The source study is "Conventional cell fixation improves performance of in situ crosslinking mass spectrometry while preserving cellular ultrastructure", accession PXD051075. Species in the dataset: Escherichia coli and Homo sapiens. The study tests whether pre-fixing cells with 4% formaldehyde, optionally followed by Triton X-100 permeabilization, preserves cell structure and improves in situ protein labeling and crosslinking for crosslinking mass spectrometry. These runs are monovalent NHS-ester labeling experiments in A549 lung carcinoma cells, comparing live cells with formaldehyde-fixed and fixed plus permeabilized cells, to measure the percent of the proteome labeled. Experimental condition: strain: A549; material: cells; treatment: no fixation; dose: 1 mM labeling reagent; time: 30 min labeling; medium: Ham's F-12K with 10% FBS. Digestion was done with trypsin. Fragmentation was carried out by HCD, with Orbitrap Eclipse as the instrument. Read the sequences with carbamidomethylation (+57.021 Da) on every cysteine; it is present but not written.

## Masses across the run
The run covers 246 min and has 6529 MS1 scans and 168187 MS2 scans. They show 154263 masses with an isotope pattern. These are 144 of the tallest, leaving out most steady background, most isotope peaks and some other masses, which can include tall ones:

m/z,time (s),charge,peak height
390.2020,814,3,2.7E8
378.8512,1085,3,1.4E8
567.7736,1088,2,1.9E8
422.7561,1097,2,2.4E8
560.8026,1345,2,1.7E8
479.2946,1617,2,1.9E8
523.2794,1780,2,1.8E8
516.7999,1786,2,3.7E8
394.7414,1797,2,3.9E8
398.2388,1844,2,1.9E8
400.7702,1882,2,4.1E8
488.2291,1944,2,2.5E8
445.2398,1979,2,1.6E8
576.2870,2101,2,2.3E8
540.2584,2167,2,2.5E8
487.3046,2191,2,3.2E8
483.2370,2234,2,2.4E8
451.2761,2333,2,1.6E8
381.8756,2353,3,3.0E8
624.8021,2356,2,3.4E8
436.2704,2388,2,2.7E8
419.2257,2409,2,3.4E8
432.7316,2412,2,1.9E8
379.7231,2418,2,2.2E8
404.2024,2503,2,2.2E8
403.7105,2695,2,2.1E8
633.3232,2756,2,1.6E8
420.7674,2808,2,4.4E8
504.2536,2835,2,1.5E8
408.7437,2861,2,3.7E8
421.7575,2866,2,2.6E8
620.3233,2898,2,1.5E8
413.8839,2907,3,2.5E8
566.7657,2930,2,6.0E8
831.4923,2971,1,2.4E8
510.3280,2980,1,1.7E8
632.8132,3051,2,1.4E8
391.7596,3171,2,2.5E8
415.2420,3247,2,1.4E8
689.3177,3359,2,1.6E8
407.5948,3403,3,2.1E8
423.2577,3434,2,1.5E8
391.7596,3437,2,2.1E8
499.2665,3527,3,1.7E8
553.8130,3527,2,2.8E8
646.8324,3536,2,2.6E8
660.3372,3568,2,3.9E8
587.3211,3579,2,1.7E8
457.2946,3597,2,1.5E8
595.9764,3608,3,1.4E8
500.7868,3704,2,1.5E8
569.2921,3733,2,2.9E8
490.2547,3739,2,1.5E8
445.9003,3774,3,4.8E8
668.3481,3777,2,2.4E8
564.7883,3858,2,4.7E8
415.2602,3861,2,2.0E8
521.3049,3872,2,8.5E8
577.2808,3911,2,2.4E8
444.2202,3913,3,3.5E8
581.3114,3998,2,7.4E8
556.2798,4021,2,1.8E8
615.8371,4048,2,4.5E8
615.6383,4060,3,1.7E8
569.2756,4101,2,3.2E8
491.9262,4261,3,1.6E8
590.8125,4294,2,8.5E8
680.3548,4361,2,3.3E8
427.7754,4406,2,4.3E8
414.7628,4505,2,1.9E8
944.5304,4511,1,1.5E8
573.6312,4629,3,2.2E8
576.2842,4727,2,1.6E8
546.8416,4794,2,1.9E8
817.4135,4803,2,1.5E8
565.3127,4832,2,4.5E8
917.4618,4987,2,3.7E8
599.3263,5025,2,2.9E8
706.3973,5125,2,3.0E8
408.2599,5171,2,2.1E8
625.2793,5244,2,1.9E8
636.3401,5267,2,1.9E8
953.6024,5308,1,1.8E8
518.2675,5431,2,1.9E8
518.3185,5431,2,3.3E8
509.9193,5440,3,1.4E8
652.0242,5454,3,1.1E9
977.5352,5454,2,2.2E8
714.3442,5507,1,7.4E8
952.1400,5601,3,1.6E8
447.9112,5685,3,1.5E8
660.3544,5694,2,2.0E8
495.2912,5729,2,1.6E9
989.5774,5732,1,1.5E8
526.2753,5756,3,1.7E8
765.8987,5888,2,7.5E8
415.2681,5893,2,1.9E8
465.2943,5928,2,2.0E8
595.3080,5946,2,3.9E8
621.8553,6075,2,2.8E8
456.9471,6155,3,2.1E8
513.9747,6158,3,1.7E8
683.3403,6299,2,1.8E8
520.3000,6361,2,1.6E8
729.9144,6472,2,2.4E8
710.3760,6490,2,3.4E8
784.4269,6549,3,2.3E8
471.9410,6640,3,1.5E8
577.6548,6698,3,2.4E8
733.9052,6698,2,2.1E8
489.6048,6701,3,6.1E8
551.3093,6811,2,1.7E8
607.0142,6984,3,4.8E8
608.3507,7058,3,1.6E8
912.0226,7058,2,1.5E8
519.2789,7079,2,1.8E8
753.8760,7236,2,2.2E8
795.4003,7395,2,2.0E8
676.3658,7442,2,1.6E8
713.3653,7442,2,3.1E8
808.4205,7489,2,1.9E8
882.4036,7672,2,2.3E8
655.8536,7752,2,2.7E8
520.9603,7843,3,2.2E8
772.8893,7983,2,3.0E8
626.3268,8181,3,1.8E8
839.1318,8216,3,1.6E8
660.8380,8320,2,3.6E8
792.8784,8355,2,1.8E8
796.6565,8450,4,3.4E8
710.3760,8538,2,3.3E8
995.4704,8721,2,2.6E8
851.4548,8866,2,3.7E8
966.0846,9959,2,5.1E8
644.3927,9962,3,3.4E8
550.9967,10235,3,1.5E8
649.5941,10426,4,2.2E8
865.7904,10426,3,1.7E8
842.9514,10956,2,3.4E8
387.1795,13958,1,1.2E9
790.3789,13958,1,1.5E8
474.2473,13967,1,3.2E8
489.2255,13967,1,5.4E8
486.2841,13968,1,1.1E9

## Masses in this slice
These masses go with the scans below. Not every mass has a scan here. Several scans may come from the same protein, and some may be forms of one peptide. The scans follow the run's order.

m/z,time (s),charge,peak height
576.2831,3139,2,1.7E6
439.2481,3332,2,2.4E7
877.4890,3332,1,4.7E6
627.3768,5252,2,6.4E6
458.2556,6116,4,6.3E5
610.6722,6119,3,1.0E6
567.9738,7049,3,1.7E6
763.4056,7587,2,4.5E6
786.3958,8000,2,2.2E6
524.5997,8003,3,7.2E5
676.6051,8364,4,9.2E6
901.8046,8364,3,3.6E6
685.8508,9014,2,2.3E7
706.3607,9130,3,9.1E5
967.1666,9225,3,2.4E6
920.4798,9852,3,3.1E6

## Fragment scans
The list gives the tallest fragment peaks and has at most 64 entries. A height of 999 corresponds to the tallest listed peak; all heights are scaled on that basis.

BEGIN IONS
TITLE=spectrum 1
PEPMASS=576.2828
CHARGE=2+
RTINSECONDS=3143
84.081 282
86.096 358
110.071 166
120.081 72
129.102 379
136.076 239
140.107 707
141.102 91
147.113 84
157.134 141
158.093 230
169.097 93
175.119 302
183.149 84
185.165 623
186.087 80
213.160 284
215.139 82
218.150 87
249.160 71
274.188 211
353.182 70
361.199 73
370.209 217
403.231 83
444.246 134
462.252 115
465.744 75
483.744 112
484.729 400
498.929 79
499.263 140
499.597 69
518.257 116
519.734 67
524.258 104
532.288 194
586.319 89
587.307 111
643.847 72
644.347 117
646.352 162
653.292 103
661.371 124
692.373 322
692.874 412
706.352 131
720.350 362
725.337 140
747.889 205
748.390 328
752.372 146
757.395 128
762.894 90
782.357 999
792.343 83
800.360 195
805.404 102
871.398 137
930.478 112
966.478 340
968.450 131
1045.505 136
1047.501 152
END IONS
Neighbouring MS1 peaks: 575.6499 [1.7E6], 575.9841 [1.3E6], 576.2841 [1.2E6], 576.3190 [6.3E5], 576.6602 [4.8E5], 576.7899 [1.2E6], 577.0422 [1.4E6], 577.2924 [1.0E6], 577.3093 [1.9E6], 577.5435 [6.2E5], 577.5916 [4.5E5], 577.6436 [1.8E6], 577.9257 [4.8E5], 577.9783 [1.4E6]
Candidates, best first: {"NAK(+56.03)GSNYWR": 0.90}
Protein: Protein disulfide-isomerase A3 (PDIA3, P30101)
Peak annotations: y1 +R at 175.119, y2 +W at 361.199, y3 +Y at 524.258, y5 +SN at 725.337, y6 +G at 782.357, y7 +K(+56.03) at 966.478, y7^2 at 483.744, b2 +NA at 186.087, b3 +K(+56.03) at 370.209, b3-17 at 353.182, a2 at 158.093, immonium Y at 136.076

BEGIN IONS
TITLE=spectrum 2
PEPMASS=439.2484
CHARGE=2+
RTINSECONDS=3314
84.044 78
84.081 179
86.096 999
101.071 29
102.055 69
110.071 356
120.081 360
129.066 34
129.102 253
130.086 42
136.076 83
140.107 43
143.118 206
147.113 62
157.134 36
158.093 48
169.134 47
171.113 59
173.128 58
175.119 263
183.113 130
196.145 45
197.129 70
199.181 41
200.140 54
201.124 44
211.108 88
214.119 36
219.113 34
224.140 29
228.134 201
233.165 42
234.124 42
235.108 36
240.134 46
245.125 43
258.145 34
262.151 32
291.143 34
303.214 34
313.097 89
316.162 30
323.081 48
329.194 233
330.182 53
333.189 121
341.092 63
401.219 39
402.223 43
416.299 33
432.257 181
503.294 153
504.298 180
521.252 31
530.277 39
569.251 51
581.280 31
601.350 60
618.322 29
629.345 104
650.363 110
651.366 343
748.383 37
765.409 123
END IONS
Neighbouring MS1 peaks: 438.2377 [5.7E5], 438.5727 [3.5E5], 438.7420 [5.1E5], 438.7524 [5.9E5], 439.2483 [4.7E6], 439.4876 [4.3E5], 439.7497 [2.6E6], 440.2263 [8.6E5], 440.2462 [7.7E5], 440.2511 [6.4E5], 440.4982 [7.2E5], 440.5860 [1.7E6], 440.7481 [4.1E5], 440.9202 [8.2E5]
Candidates, best first: {"LNFAVASR": 0.99}
Protein: Protein disulfide-isomerase A3 (PDIA3, P30101)
Peak annotations: y1 +R at 175.119, y2 +S at 262.151, y3 +A at 333.189, y4 +V at 432.257, y5 +A at 503.294, y6 +F at 650.363, b2 +LN at 228.134, y1-17 at 158.093, y2-17 at 245.125, y3-17 at 316.162, b2-17 at 211.108, a2 at 200.140, internal AV-28 at 143.118, internal AV at 171.113, internal FA at 219.113, internal VAS-18 at 240.134, internal VAS at 258.145, immonium L/I at 86.096, immonium F at 120.081

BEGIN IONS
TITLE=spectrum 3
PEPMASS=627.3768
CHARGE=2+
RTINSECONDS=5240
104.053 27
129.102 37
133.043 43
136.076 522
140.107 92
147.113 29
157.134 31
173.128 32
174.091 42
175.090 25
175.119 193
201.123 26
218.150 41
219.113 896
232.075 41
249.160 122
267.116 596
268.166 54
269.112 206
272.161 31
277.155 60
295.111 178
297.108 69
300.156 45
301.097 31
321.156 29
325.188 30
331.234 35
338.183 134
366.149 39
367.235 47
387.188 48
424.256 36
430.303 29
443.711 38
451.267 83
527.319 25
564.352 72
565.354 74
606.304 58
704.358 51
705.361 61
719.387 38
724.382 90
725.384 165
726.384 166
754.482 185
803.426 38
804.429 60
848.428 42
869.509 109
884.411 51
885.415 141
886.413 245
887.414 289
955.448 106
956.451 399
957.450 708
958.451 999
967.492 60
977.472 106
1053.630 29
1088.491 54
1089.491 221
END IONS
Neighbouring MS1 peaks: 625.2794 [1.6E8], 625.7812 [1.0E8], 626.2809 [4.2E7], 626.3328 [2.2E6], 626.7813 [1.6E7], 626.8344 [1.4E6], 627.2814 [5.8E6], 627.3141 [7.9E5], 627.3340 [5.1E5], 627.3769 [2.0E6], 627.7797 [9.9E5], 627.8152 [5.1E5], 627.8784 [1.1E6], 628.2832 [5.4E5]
Candidates, best first: {"LSK(+56.03)DPNIVIAK": 0.40}
Protein: Protein disulfide-isomerase A3 (PDIA3, P30101), if the peptide is right
Peak annotations: y1 +K at 147.113, y2 +A at 218.150, y3 +I at 331.234, y4 +V at 430.303, y7 +PNI at 754.482, y8 +D at 869.509, y9 +K(+56.03) at 1053.630, y9^2 at 527.319, b2 +LS at 201.123, y1-18 at 129.102, b3-18 at 367.235, a2 at 173.128

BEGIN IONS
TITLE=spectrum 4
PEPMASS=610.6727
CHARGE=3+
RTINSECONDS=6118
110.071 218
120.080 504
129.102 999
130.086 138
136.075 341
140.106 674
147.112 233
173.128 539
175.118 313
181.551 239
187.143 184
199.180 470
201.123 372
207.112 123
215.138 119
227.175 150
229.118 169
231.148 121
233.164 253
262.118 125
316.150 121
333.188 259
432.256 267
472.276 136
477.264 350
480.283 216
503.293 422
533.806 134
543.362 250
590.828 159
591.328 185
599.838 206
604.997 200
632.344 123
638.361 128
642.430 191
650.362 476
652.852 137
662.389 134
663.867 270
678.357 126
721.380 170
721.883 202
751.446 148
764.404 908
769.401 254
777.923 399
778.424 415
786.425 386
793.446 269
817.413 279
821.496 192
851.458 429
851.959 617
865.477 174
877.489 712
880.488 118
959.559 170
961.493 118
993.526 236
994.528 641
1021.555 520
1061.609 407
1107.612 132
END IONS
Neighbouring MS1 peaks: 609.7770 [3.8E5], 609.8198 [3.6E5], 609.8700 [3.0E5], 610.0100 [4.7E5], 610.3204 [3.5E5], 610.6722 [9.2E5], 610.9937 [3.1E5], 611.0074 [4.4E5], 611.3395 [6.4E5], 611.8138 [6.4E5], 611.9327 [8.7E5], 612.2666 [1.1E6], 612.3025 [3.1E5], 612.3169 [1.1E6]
Against scan 2, this peptide measures about 952.51 Da heavier. Shared peaks include scan 2's y1, y3, y4, y5 and y6.
Candidates, best first: {"KFLDAGHK(+56.03)LNFAVASR": 0.90}
Protein: Protein disulfide-isomerase A3 (PDIA3, P30101)
Peak annotations: y1 +R at 175.118, y3 +AS at 333.188, y4 +V at 432.256, y5 +A at 503.293, y6 +F at 650.362, y7 +N at 764.404, y8 +L at 877.489, y9 +K(+56.03) at 1061.609, y10^2 +H at 599.838, y12^2 +AG at 663.867, y13^2 +D at 721.380, y14^2 +L at 777.923, y15^2 +F at 851.458, b6 at 632.344, b7 +H at 769.401, b8^2 +K(+56.03) at 477.264, b9^2 +L at 533.806, b10^2 +N at 590.828, y10-17^2 at 591.328, precursor-17^3 at 604.997, immonium H at 110.071, immonium F at 120.080, y13^2 13C at 721.883, y14^2 13C at 778.424, y15^2 13C at 851.959

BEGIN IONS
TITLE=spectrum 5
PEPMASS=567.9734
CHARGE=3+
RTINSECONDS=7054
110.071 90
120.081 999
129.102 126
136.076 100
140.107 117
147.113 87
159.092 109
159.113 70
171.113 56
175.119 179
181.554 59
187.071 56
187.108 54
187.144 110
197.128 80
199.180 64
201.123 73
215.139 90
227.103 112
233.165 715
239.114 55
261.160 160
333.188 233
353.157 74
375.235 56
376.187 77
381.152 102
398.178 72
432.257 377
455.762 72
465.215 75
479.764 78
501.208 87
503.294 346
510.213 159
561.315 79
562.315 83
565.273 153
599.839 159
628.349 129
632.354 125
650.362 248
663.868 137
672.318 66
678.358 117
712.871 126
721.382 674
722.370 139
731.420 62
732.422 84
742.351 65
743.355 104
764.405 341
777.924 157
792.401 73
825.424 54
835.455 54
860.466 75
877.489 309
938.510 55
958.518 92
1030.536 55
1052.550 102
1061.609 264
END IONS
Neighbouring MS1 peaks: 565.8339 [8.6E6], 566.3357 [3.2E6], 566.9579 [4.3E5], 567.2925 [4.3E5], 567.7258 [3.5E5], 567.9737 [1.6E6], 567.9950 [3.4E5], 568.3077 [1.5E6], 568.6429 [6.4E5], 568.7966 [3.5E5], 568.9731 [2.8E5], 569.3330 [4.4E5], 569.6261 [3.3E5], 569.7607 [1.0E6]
Against scan 4, this peptide measures about 128.10 Da lighter. Recurring here: scan 4's y6, y7, y8, y9, y10^2, y12^2, y13^2 and y14^2.
Candidates, best first: {"FLDAGHK(+56.03)LNFAVASR": 0.90}
Protein: Protein disulfide-isomerase A3 (PDIA3, P30101)
Peak annotations: y1 +R at 175.119, y3 +AS at 333.188, y4 +V at 432.257, y5 +A at 503.294, y6 +F at 650.362, y7 +N at 764.405, y8 +L at 877.489, y9 +K(+56.03) at 1061.609, y10^2 +H at 599.839, y11^2 +G at 628.349, y12^2 +A at 663.868, y13^2 +D at 721.382, y14^2 +L at 777.924, b2 +FL at 261.160, b3 +D at 376.187, b7 at 825.424, b8 +L at 938.510, b9 +N at 1052.550, y6-18 at 632.354, y8-17 at 860.466, y13-17^2 at 712.871, a2 at 233.165, internal AV at 171.113, internal DA at 187.071, internal DAGH at 381.152, immonium H at 110.071, immonium F at 120.081

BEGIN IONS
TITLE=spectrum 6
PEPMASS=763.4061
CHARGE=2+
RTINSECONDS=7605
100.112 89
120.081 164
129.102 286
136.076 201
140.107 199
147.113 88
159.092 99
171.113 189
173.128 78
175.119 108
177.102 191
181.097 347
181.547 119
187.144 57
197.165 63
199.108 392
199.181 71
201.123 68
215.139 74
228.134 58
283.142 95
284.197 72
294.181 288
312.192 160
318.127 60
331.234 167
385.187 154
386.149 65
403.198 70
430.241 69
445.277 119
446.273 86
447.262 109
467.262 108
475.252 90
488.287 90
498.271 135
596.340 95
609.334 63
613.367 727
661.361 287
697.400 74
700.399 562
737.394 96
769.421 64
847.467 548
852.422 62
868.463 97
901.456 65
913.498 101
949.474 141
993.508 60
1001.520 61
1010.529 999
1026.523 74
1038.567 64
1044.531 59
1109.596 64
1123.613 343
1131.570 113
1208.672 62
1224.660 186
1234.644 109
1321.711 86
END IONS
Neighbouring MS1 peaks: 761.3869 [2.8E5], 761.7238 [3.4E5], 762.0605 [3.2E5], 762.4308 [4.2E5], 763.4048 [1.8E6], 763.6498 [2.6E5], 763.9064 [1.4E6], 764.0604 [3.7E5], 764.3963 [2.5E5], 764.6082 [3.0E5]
Candidates, best first: {"GFPTIYFSPANK(+56.03)K": 0.90}
Protein: Protein disulfide-isomerase A3 (PDIA3, P30101)
Peak annotations: y1 +K at 147.113, y2 +K(+56.03) at 331.234, y3 +N at 445.277, y5 +PA at 613.367, y6 +S at 700.399, y7 +F at 847.467, y8 +Y at 1010.529, y9 +I at 1123.613, y10 +T at 1224.660, y11 +P at 1321.711, y11^2 at 661.361, b4 at 403.198, y1-18 at 129.102, y5-17 at 596.340, y8-17 at 993.508, b4-18 at 385.187, b5-18 at 498.271, a2 at 177.102, internal PT-28 at 171.113, internal PT-18 at 181.097, internal TI-28 at 187.144, internal PT at 199.108, internal TI at 215.139, internal PAN at 283.142, internal PTI-18 at 294.181, internal PTI at 312.192, internal PANK(+56.03) at 467.262, internal PTIY at 475.252, immonium F at 120.081, immonium Y at 136.076

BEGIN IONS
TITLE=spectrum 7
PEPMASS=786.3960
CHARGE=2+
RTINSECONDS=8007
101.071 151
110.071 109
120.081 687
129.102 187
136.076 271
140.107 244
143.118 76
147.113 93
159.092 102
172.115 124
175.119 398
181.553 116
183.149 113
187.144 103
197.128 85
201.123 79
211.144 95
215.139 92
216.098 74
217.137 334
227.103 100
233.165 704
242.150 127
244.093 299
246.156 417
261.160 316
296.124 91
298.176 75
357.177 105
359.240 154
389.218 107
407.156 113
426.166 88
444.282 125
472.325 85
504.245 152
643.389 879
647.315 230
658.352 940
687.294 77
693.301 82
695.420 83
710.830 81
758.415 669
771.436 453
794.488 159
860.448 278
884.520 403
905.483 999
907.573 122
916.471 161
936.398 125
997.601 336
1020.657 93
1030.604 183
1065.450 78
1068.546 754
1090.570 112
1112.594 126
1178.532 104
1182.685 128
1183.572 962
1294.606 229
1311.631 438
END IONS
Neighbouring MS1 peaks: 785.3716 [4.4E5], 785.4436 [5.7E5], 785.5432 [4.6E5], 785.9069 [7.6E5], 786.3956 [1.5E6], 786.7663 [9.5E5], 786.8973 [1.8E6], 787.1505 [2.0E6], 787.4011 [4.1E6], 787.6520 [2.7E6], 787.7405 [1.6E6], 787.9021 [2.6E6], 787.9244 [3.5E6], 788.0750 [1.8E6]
Candidates, best first: {"FLQDYFDGNLK(+56.03)R": 0.90}
Protein: Protein disulfide-isomerase A3 (PDIA3, P30101)
Peak annotations: y1 +R at 175.119, y2 +K(+56.03) at 359.240, y3 +L at 472.325, y5 +GN at 643.389, y6 +D at 758.415, y7 +F at 905.483, y8 +Y at 1068.546, y9 +D at 1183.572, y10 +Q at 1311.631, b2 +FL at 261.160, b3 +Q at 389.218, b4 +D at 504.245, y10-17 at 1294.606, y10-18^2 at 647.315, a2 at 233.165, internal QD-28 at 216.098, internal LQ at 242.150, internal QD at 244.093, internal LQD at 357.177, internal QDY at 407.156, internal DYF at 426.166, immonium Q at 101.071, immonium F at 120.081, immonium Y at 136.076

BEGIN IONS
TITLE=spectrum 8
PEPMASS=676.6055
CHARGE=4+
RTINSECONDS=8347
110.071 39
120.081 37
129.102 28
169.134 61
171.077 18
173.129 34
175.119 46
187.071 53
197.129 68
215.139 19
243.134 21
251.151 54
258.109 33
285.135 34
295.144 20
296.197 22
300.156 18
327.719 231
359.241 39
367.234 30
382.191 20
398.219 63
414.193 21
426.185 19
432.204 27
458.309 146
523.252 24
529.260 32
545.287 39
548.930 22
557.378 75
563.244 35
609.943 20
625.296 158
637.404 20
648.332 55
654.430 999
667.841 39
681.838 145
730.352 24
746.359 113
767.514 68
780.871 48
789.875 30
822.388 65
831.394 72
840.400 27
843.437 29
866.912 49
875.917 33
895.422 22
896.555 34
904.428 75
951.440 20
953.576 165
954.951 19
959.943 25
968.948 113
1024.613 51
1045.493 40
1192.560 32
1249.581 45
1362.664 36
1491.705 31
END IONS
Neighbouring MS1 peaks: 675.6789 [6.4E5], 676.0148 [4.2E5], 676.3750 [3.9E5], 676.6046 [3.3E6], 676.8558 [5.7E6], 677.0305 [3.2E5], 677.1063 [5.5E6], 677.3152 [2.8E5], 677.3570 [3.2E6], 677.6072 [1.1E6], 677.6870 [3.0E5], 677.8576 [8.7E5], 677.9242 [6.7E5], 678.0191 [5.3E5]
Candidates, best first: {"KTFSHELSDFGLESTAGEIPVVAIR": 0.99}
Protein: Protein disulfide-isomerase A3 (PDIA3, P30101)
Peak annotations: y1 +R at 175.119, y3 +AI at 359.241, y4 +V at 458.309, y5 +V at 557.378, y6 +P at 654.430, y6^2 at 327.719, y7 +I at 767.514, y8 +E at 896.555, y9 +G at 953.576, y10 +A at 1024.613, b6 at 730.352, b7 +L at 843.437, b9 +SD at 1045.493, b9^2 at 523.252, b10 +F at 1192.560, b11 +G at 1249.581, b11^2 at 625.296, b12 +L at 1362.664, b12^2 at 681.838, b13 +E at 1491.705, b13^2 at 746.359, b14^2 +S at 789.875, b15^2 +T at 840.400, b16^2 +A at 875.917, b17^2 +G at 904.428, b18^2 +E at 968.948, y6-17 at 637.404, b14-18^2 at 780.871, b15-18^2 at 831.394, b16-18^2 at 866.912, b17-18^2 at 895.422, b18-18^2 at 959.943, internal PV-28 at 169.134, internal GE at 187.071, internal PV at 197.129, internal EL-28 at 215.139, internal EL at 243.134, internal AGE at 258.109, internal PVV at 296.197, internal GLE at 300.156, internal PVVA at 367.234, immonium H at 110.071, immonium F at 120.081

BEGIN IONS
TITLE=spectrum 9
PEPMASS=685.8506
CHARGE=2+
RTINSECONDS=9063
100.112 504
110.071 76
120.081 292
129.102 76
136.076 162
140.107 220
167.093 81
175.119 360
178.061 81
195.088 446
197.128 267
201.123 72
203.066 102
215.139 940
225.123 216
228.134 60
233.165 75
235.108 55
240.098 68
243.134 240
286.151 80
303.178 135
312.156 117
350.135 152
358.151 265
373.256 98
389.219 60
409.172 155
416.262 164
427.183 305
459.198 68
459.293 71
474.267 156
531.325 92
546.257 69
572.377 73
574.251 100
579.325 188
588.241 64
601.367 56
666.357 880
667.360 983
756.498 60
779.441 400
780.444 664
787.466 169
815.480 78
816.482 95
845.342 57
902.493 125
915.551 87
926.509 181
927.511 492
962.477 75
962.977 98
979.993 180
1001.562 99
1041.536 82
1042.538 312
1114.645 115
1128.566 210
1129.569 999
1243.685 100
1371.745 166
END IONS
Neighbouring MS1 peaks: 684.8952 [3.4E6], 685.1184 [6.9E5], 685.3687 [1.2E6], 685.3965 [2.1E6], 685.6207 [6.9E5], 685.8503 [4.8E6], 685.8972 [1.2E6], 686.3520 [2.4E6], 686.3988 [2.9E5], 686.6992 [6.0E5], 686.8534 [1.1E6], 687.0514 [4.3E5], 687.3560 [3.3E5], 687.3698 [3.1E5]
Candidates, best first: {"ELSDFISYLQR": 0.99}
Protein: Protein disulfide-isomerase A3 (PDIA3, P30101)
Peak annotations: y1 +R at 175.119, y2 +Q at 303.178, y3 +L at 416.262, y4 +Y at 579.325, y5 +S at 666.357, y6 +I at 779.441, y7 +F at 926.509, y8 +D at 1041.536, y9 +S at 1128.566, b2 +EL at 243.134, y2-17 at 286.151, b2-18 at 225.123, b3-18 at 312.156, b4-18 at 427.183, b5-18 at 574.251, a2 at 215.139, internal SDF at 350.135, immonium F at 120.081, immonium Y at 136.076

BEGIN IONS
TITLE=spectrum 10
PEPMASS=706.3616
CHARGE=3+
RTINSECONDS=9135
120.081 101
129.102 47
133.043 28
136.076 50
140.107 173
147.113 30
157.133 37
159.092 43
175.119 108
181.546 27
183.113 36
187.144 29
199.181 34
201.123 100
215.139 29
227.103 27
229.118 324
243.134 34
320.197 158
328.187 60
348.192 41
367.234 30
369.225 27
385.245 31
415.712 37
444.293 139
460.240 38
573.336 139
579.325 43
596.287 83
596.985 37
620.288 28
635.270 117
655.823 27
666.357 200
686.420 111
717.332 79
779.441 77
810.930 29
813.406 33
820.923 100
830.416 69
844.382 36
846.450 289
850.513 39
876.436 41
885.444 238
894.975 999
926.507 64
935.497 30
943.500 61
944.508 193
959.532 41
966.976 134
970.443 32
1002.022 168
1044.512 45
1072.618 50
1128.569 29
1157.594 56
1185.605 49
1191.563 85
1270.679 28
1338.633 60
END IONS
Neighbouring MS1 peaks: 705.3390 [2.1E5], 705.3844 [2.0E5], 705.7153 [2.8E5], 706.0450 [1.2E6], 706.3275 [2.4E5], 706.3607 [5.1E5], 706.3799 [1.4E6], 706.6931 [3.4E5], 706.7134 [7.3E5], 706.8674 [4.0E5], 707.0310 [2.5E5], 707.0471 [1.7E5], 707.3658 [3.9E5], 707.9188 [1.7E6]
Compared with scan 9, the neutral mass is about 746.38 Da heavier. Shared peaks include that scan's y1, y4, y5, y6, y7 and y9.
Candidates, best first: {"K(+56.03)YEGGRELSDFISYLQR": 0.85}
Protein: Protein disulfide-isomerase A3 (PDIA3, P30101)
Peak annotations: y1 +R at 175.119, y4 +YLQ at 579.325, y5 +S at 666.357, y6 +I at 779.441, y7 +F at 926.507, y9 +SD at 1128.569, y14^2 at 820.923, y15^2 +E at 885.444, y16^2 +Y at 966.976, b2 +K(+56.03)Y at 348.192, b10 at 1191.563, b10^2 at 596.287, b11 +F at 1338.633, a1 at 157.133, a2 at 320.197, immonium F at 120.081, immonium Y at 136.076

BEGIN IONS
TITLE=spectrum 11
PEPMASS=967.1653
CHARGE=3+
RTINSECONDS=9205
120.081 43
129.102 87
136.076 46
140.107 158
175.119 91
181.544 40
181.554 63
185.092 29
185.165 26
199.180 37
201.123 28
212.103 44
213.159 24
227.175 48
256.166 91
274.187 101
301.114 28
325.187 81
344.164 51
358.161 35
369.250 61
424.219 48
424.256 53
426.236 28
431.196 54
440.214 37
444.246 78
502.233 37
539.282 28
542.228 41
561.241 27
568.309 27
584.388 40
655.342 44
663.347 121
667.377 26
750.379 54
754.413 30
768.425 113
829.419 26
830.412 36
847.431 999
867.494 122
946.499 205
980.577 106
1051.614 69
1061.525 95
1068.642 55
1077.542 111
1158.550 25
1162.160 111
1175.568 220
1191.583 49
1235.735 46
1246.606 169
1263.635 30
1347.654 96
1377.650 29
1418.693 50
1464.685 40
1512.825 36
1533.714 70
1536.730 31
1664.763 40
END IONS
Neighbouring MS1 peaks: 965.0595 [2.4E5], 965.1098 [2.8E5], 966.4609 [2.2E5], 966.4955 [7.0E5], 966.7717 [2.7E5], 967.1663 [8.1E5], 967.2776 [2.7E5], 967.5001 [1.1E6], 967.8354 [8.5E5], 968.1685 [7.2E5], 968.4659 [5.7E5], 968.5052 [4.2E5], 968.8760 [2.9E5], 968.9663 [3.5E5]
Candidates, best first: {"LSKDPNIVIAK(+56.03)MDATANDVPSPYEVR": 0.90}
Protein: Protein disulfide-isomerase A3 (PDIA3, P30101)
Peak annotations: y1 +R at 175.119, y2 +V at 274.187, y5 +PYE at 663.347, y6 +S at 750.379, y7 +P at 847.431, y7^2 at 424.219, y8 +V at 946.499, y9 +D at 1061.525, y10 +N at 1175.568, y11 +A at 1246.606, y12 +T at 1347.654, y13 +A at 1418.693, y14 +D at 1533.714, y15 +M at 1664.763, b2 +LS at 201.123, b4 +KD at 444.246, b6 +PN at 655.342, b7 +I at 768.425, b8 +V at 867.494, b9 +I at 980.577, b10 +A at 1051.614, b11 +K(+56.03) at 1235.735, y7-18 at 829.419, y7-17 at 830.412, y10-17 at 1158.550, b4-18 at 426.236, internal PS at 185.092, internal IV-28 at 185.165, internal PN at 212.103, internal IV at 213.159, internal AK(+56.03) at 256.166, internal AND at 301.114, internal PNI at 325.187, internal IAK(+56.03) at 369.250, internal PNIV at 424.256, internal K(+56.03)MD at 431.196, internal DPNI at 440.214, internal AK(+56.03)MD at 502.233, immonium Y at 136.076

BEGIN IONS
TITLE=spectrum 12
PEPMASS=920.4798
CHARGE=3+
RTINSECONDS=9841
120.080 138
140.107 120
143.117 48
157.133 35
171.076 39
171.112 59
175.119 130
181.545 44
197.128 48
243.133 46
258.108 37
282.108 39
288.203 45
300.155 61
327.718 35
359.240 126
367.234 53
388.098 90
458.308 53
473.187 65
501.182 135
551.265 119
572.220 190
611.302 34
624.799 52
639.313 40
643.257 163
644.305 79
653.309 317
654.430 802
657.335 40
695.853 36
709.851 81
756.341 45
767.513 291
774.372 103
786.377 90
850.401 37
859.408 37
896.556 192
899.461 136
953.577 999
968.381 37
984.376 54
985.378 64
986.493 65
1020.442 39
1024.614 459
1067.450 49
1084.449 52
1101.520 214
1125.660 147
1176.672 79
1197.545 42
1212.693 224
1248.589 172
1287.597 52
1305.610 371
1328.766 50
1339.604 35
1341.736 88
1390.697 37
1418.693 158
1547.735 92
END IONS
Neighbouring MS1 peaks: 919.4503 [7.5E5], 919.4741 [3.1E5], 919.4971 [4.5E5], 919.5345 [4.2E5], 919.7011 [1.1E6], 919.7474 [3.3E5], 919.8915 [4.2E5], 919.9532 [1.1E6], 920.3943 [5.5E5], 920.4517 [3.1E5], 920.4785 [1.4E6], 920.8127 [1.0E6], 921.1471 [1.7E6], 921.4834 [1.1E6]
Relative to scan 8, this peptide measures about 56.02 Da heavier. Shared peaks include that scan's y3, y4, y6, y6^2, y7, y8, y9 and y10. Moved by the same mass, divided by the ion's charge: that scan's b6 to 786.377, b7 to 899.461, b9 to 1101.520, b9^2 to 551.265, b10 to 1248.589.
Candidates, best first: {"K(+56.03)TFSHELSDFGLESTAGEIPVVAIR": 0.75, "(+56.03)-KTFSHELSDFGLESTAGEIPVVAIR": 0.15}
The fragments leave the site open.
Protein: Protein disulfide-isomerase A3 (PDIA3, P30101)
Peak annotations, taking the likeliest candidate: y1 +R at 175.119, y2 +I at 288.203, y3 +A at 359.240, y4 +V at 458.308, y6 +PV at 654.430, y6^2 at 327.718, y7 +I at 767.513, y8 +E at 896.556, y9 +G at 953.577, y10 +A at 1024.614, y11 +T at 1125.660, y12 +S at 1212.693, y13 +E at 1341.736, b5 at 657.335, b6 +E at 786.377, b7 +L at 899.461, b8 +S at 986.493, b9 +D at 1101.520, b9^2 at 551.265, b10 +F at 1248.589, b10^2 at 624.799, b11 +G at 1305.610, b11^2 at 653.309, b12 +L at 1418.693, b12^2 at 709.851, b13 +E at 1547.735, b13^2 at 774.372, b11-18 at 1287.597, b11-18^2 at 644.305, b15-18^2 at 859.408, a1 at 157.133, a12 at 1390.697, internal GL-28 at 143.117, internal GL at 171.112, internal PV at 197.128, internal EL at 243.133, internal AGE at 258.108, internal GLE at 300.155, internal PVVA at 367.234, immonium F at 120.080

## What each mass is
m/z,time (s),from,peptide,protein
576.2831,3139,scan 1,NAK(+56.03)GSNYWR,PDIA3
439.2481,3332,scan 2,LNFAVASR,PDIA3
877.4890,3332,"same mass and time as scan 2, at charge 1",LNFAVASR,PDIA3
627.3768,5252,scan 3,LSK(+56.03)DPNIVIAK (only a guess),"PDIA3, if the peptide is right"
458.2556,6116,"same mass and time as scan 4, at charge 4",KFLDAGHK(+56.03)LNFAVASR,PDIA3
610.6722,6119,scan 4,KFLDAGHK(+56.03)LNFAVASR,PDIA3
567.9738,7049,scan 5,FLDAGHK(+56.03)LNFAVASR,PDIA3
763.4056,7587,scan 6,GFPTIYFSPANK(+56.03)K,PDIA3
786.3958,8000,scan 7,FLQDYFDGNLK(+56.03)R,PDIA3
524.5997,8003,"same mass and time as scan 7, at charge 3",FLQDYFDGNLK(+56.03)R,PDIA3
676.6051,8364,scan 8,KTFSHELSDFGLESTAGEIPVVAIR,PDIA3
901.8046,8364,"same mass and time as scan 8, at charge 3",KTFSHELSDFGLESTAGEIPVVAIR,PDIA3
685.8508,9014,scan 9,ELSDFISYLQR,PDIA3
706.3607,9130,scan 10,K(+56.03)YEGGRELSDFISYLQR,PDIA3
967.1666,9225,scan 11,LSKDPNIVIAK(+56.03)MDATANDVPSPYEVR,PDIA3
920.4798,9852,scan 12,K(+56.03)TFSHELSDFGLESTAGEIPVVAIR (site uncertain),PDIA3

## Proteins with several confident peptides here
- Scans 1, 2, 4, 5, 6, 7, 8, 9, 10, 11 and 12: 10 peptides of Protein disulfide-isomerase A3 (PDIA3, P30101). These scans cover residues 272-280, 289-329, 352-363, 423-461 and 466-482 of its 505 residues. Scan 3 may belong here too.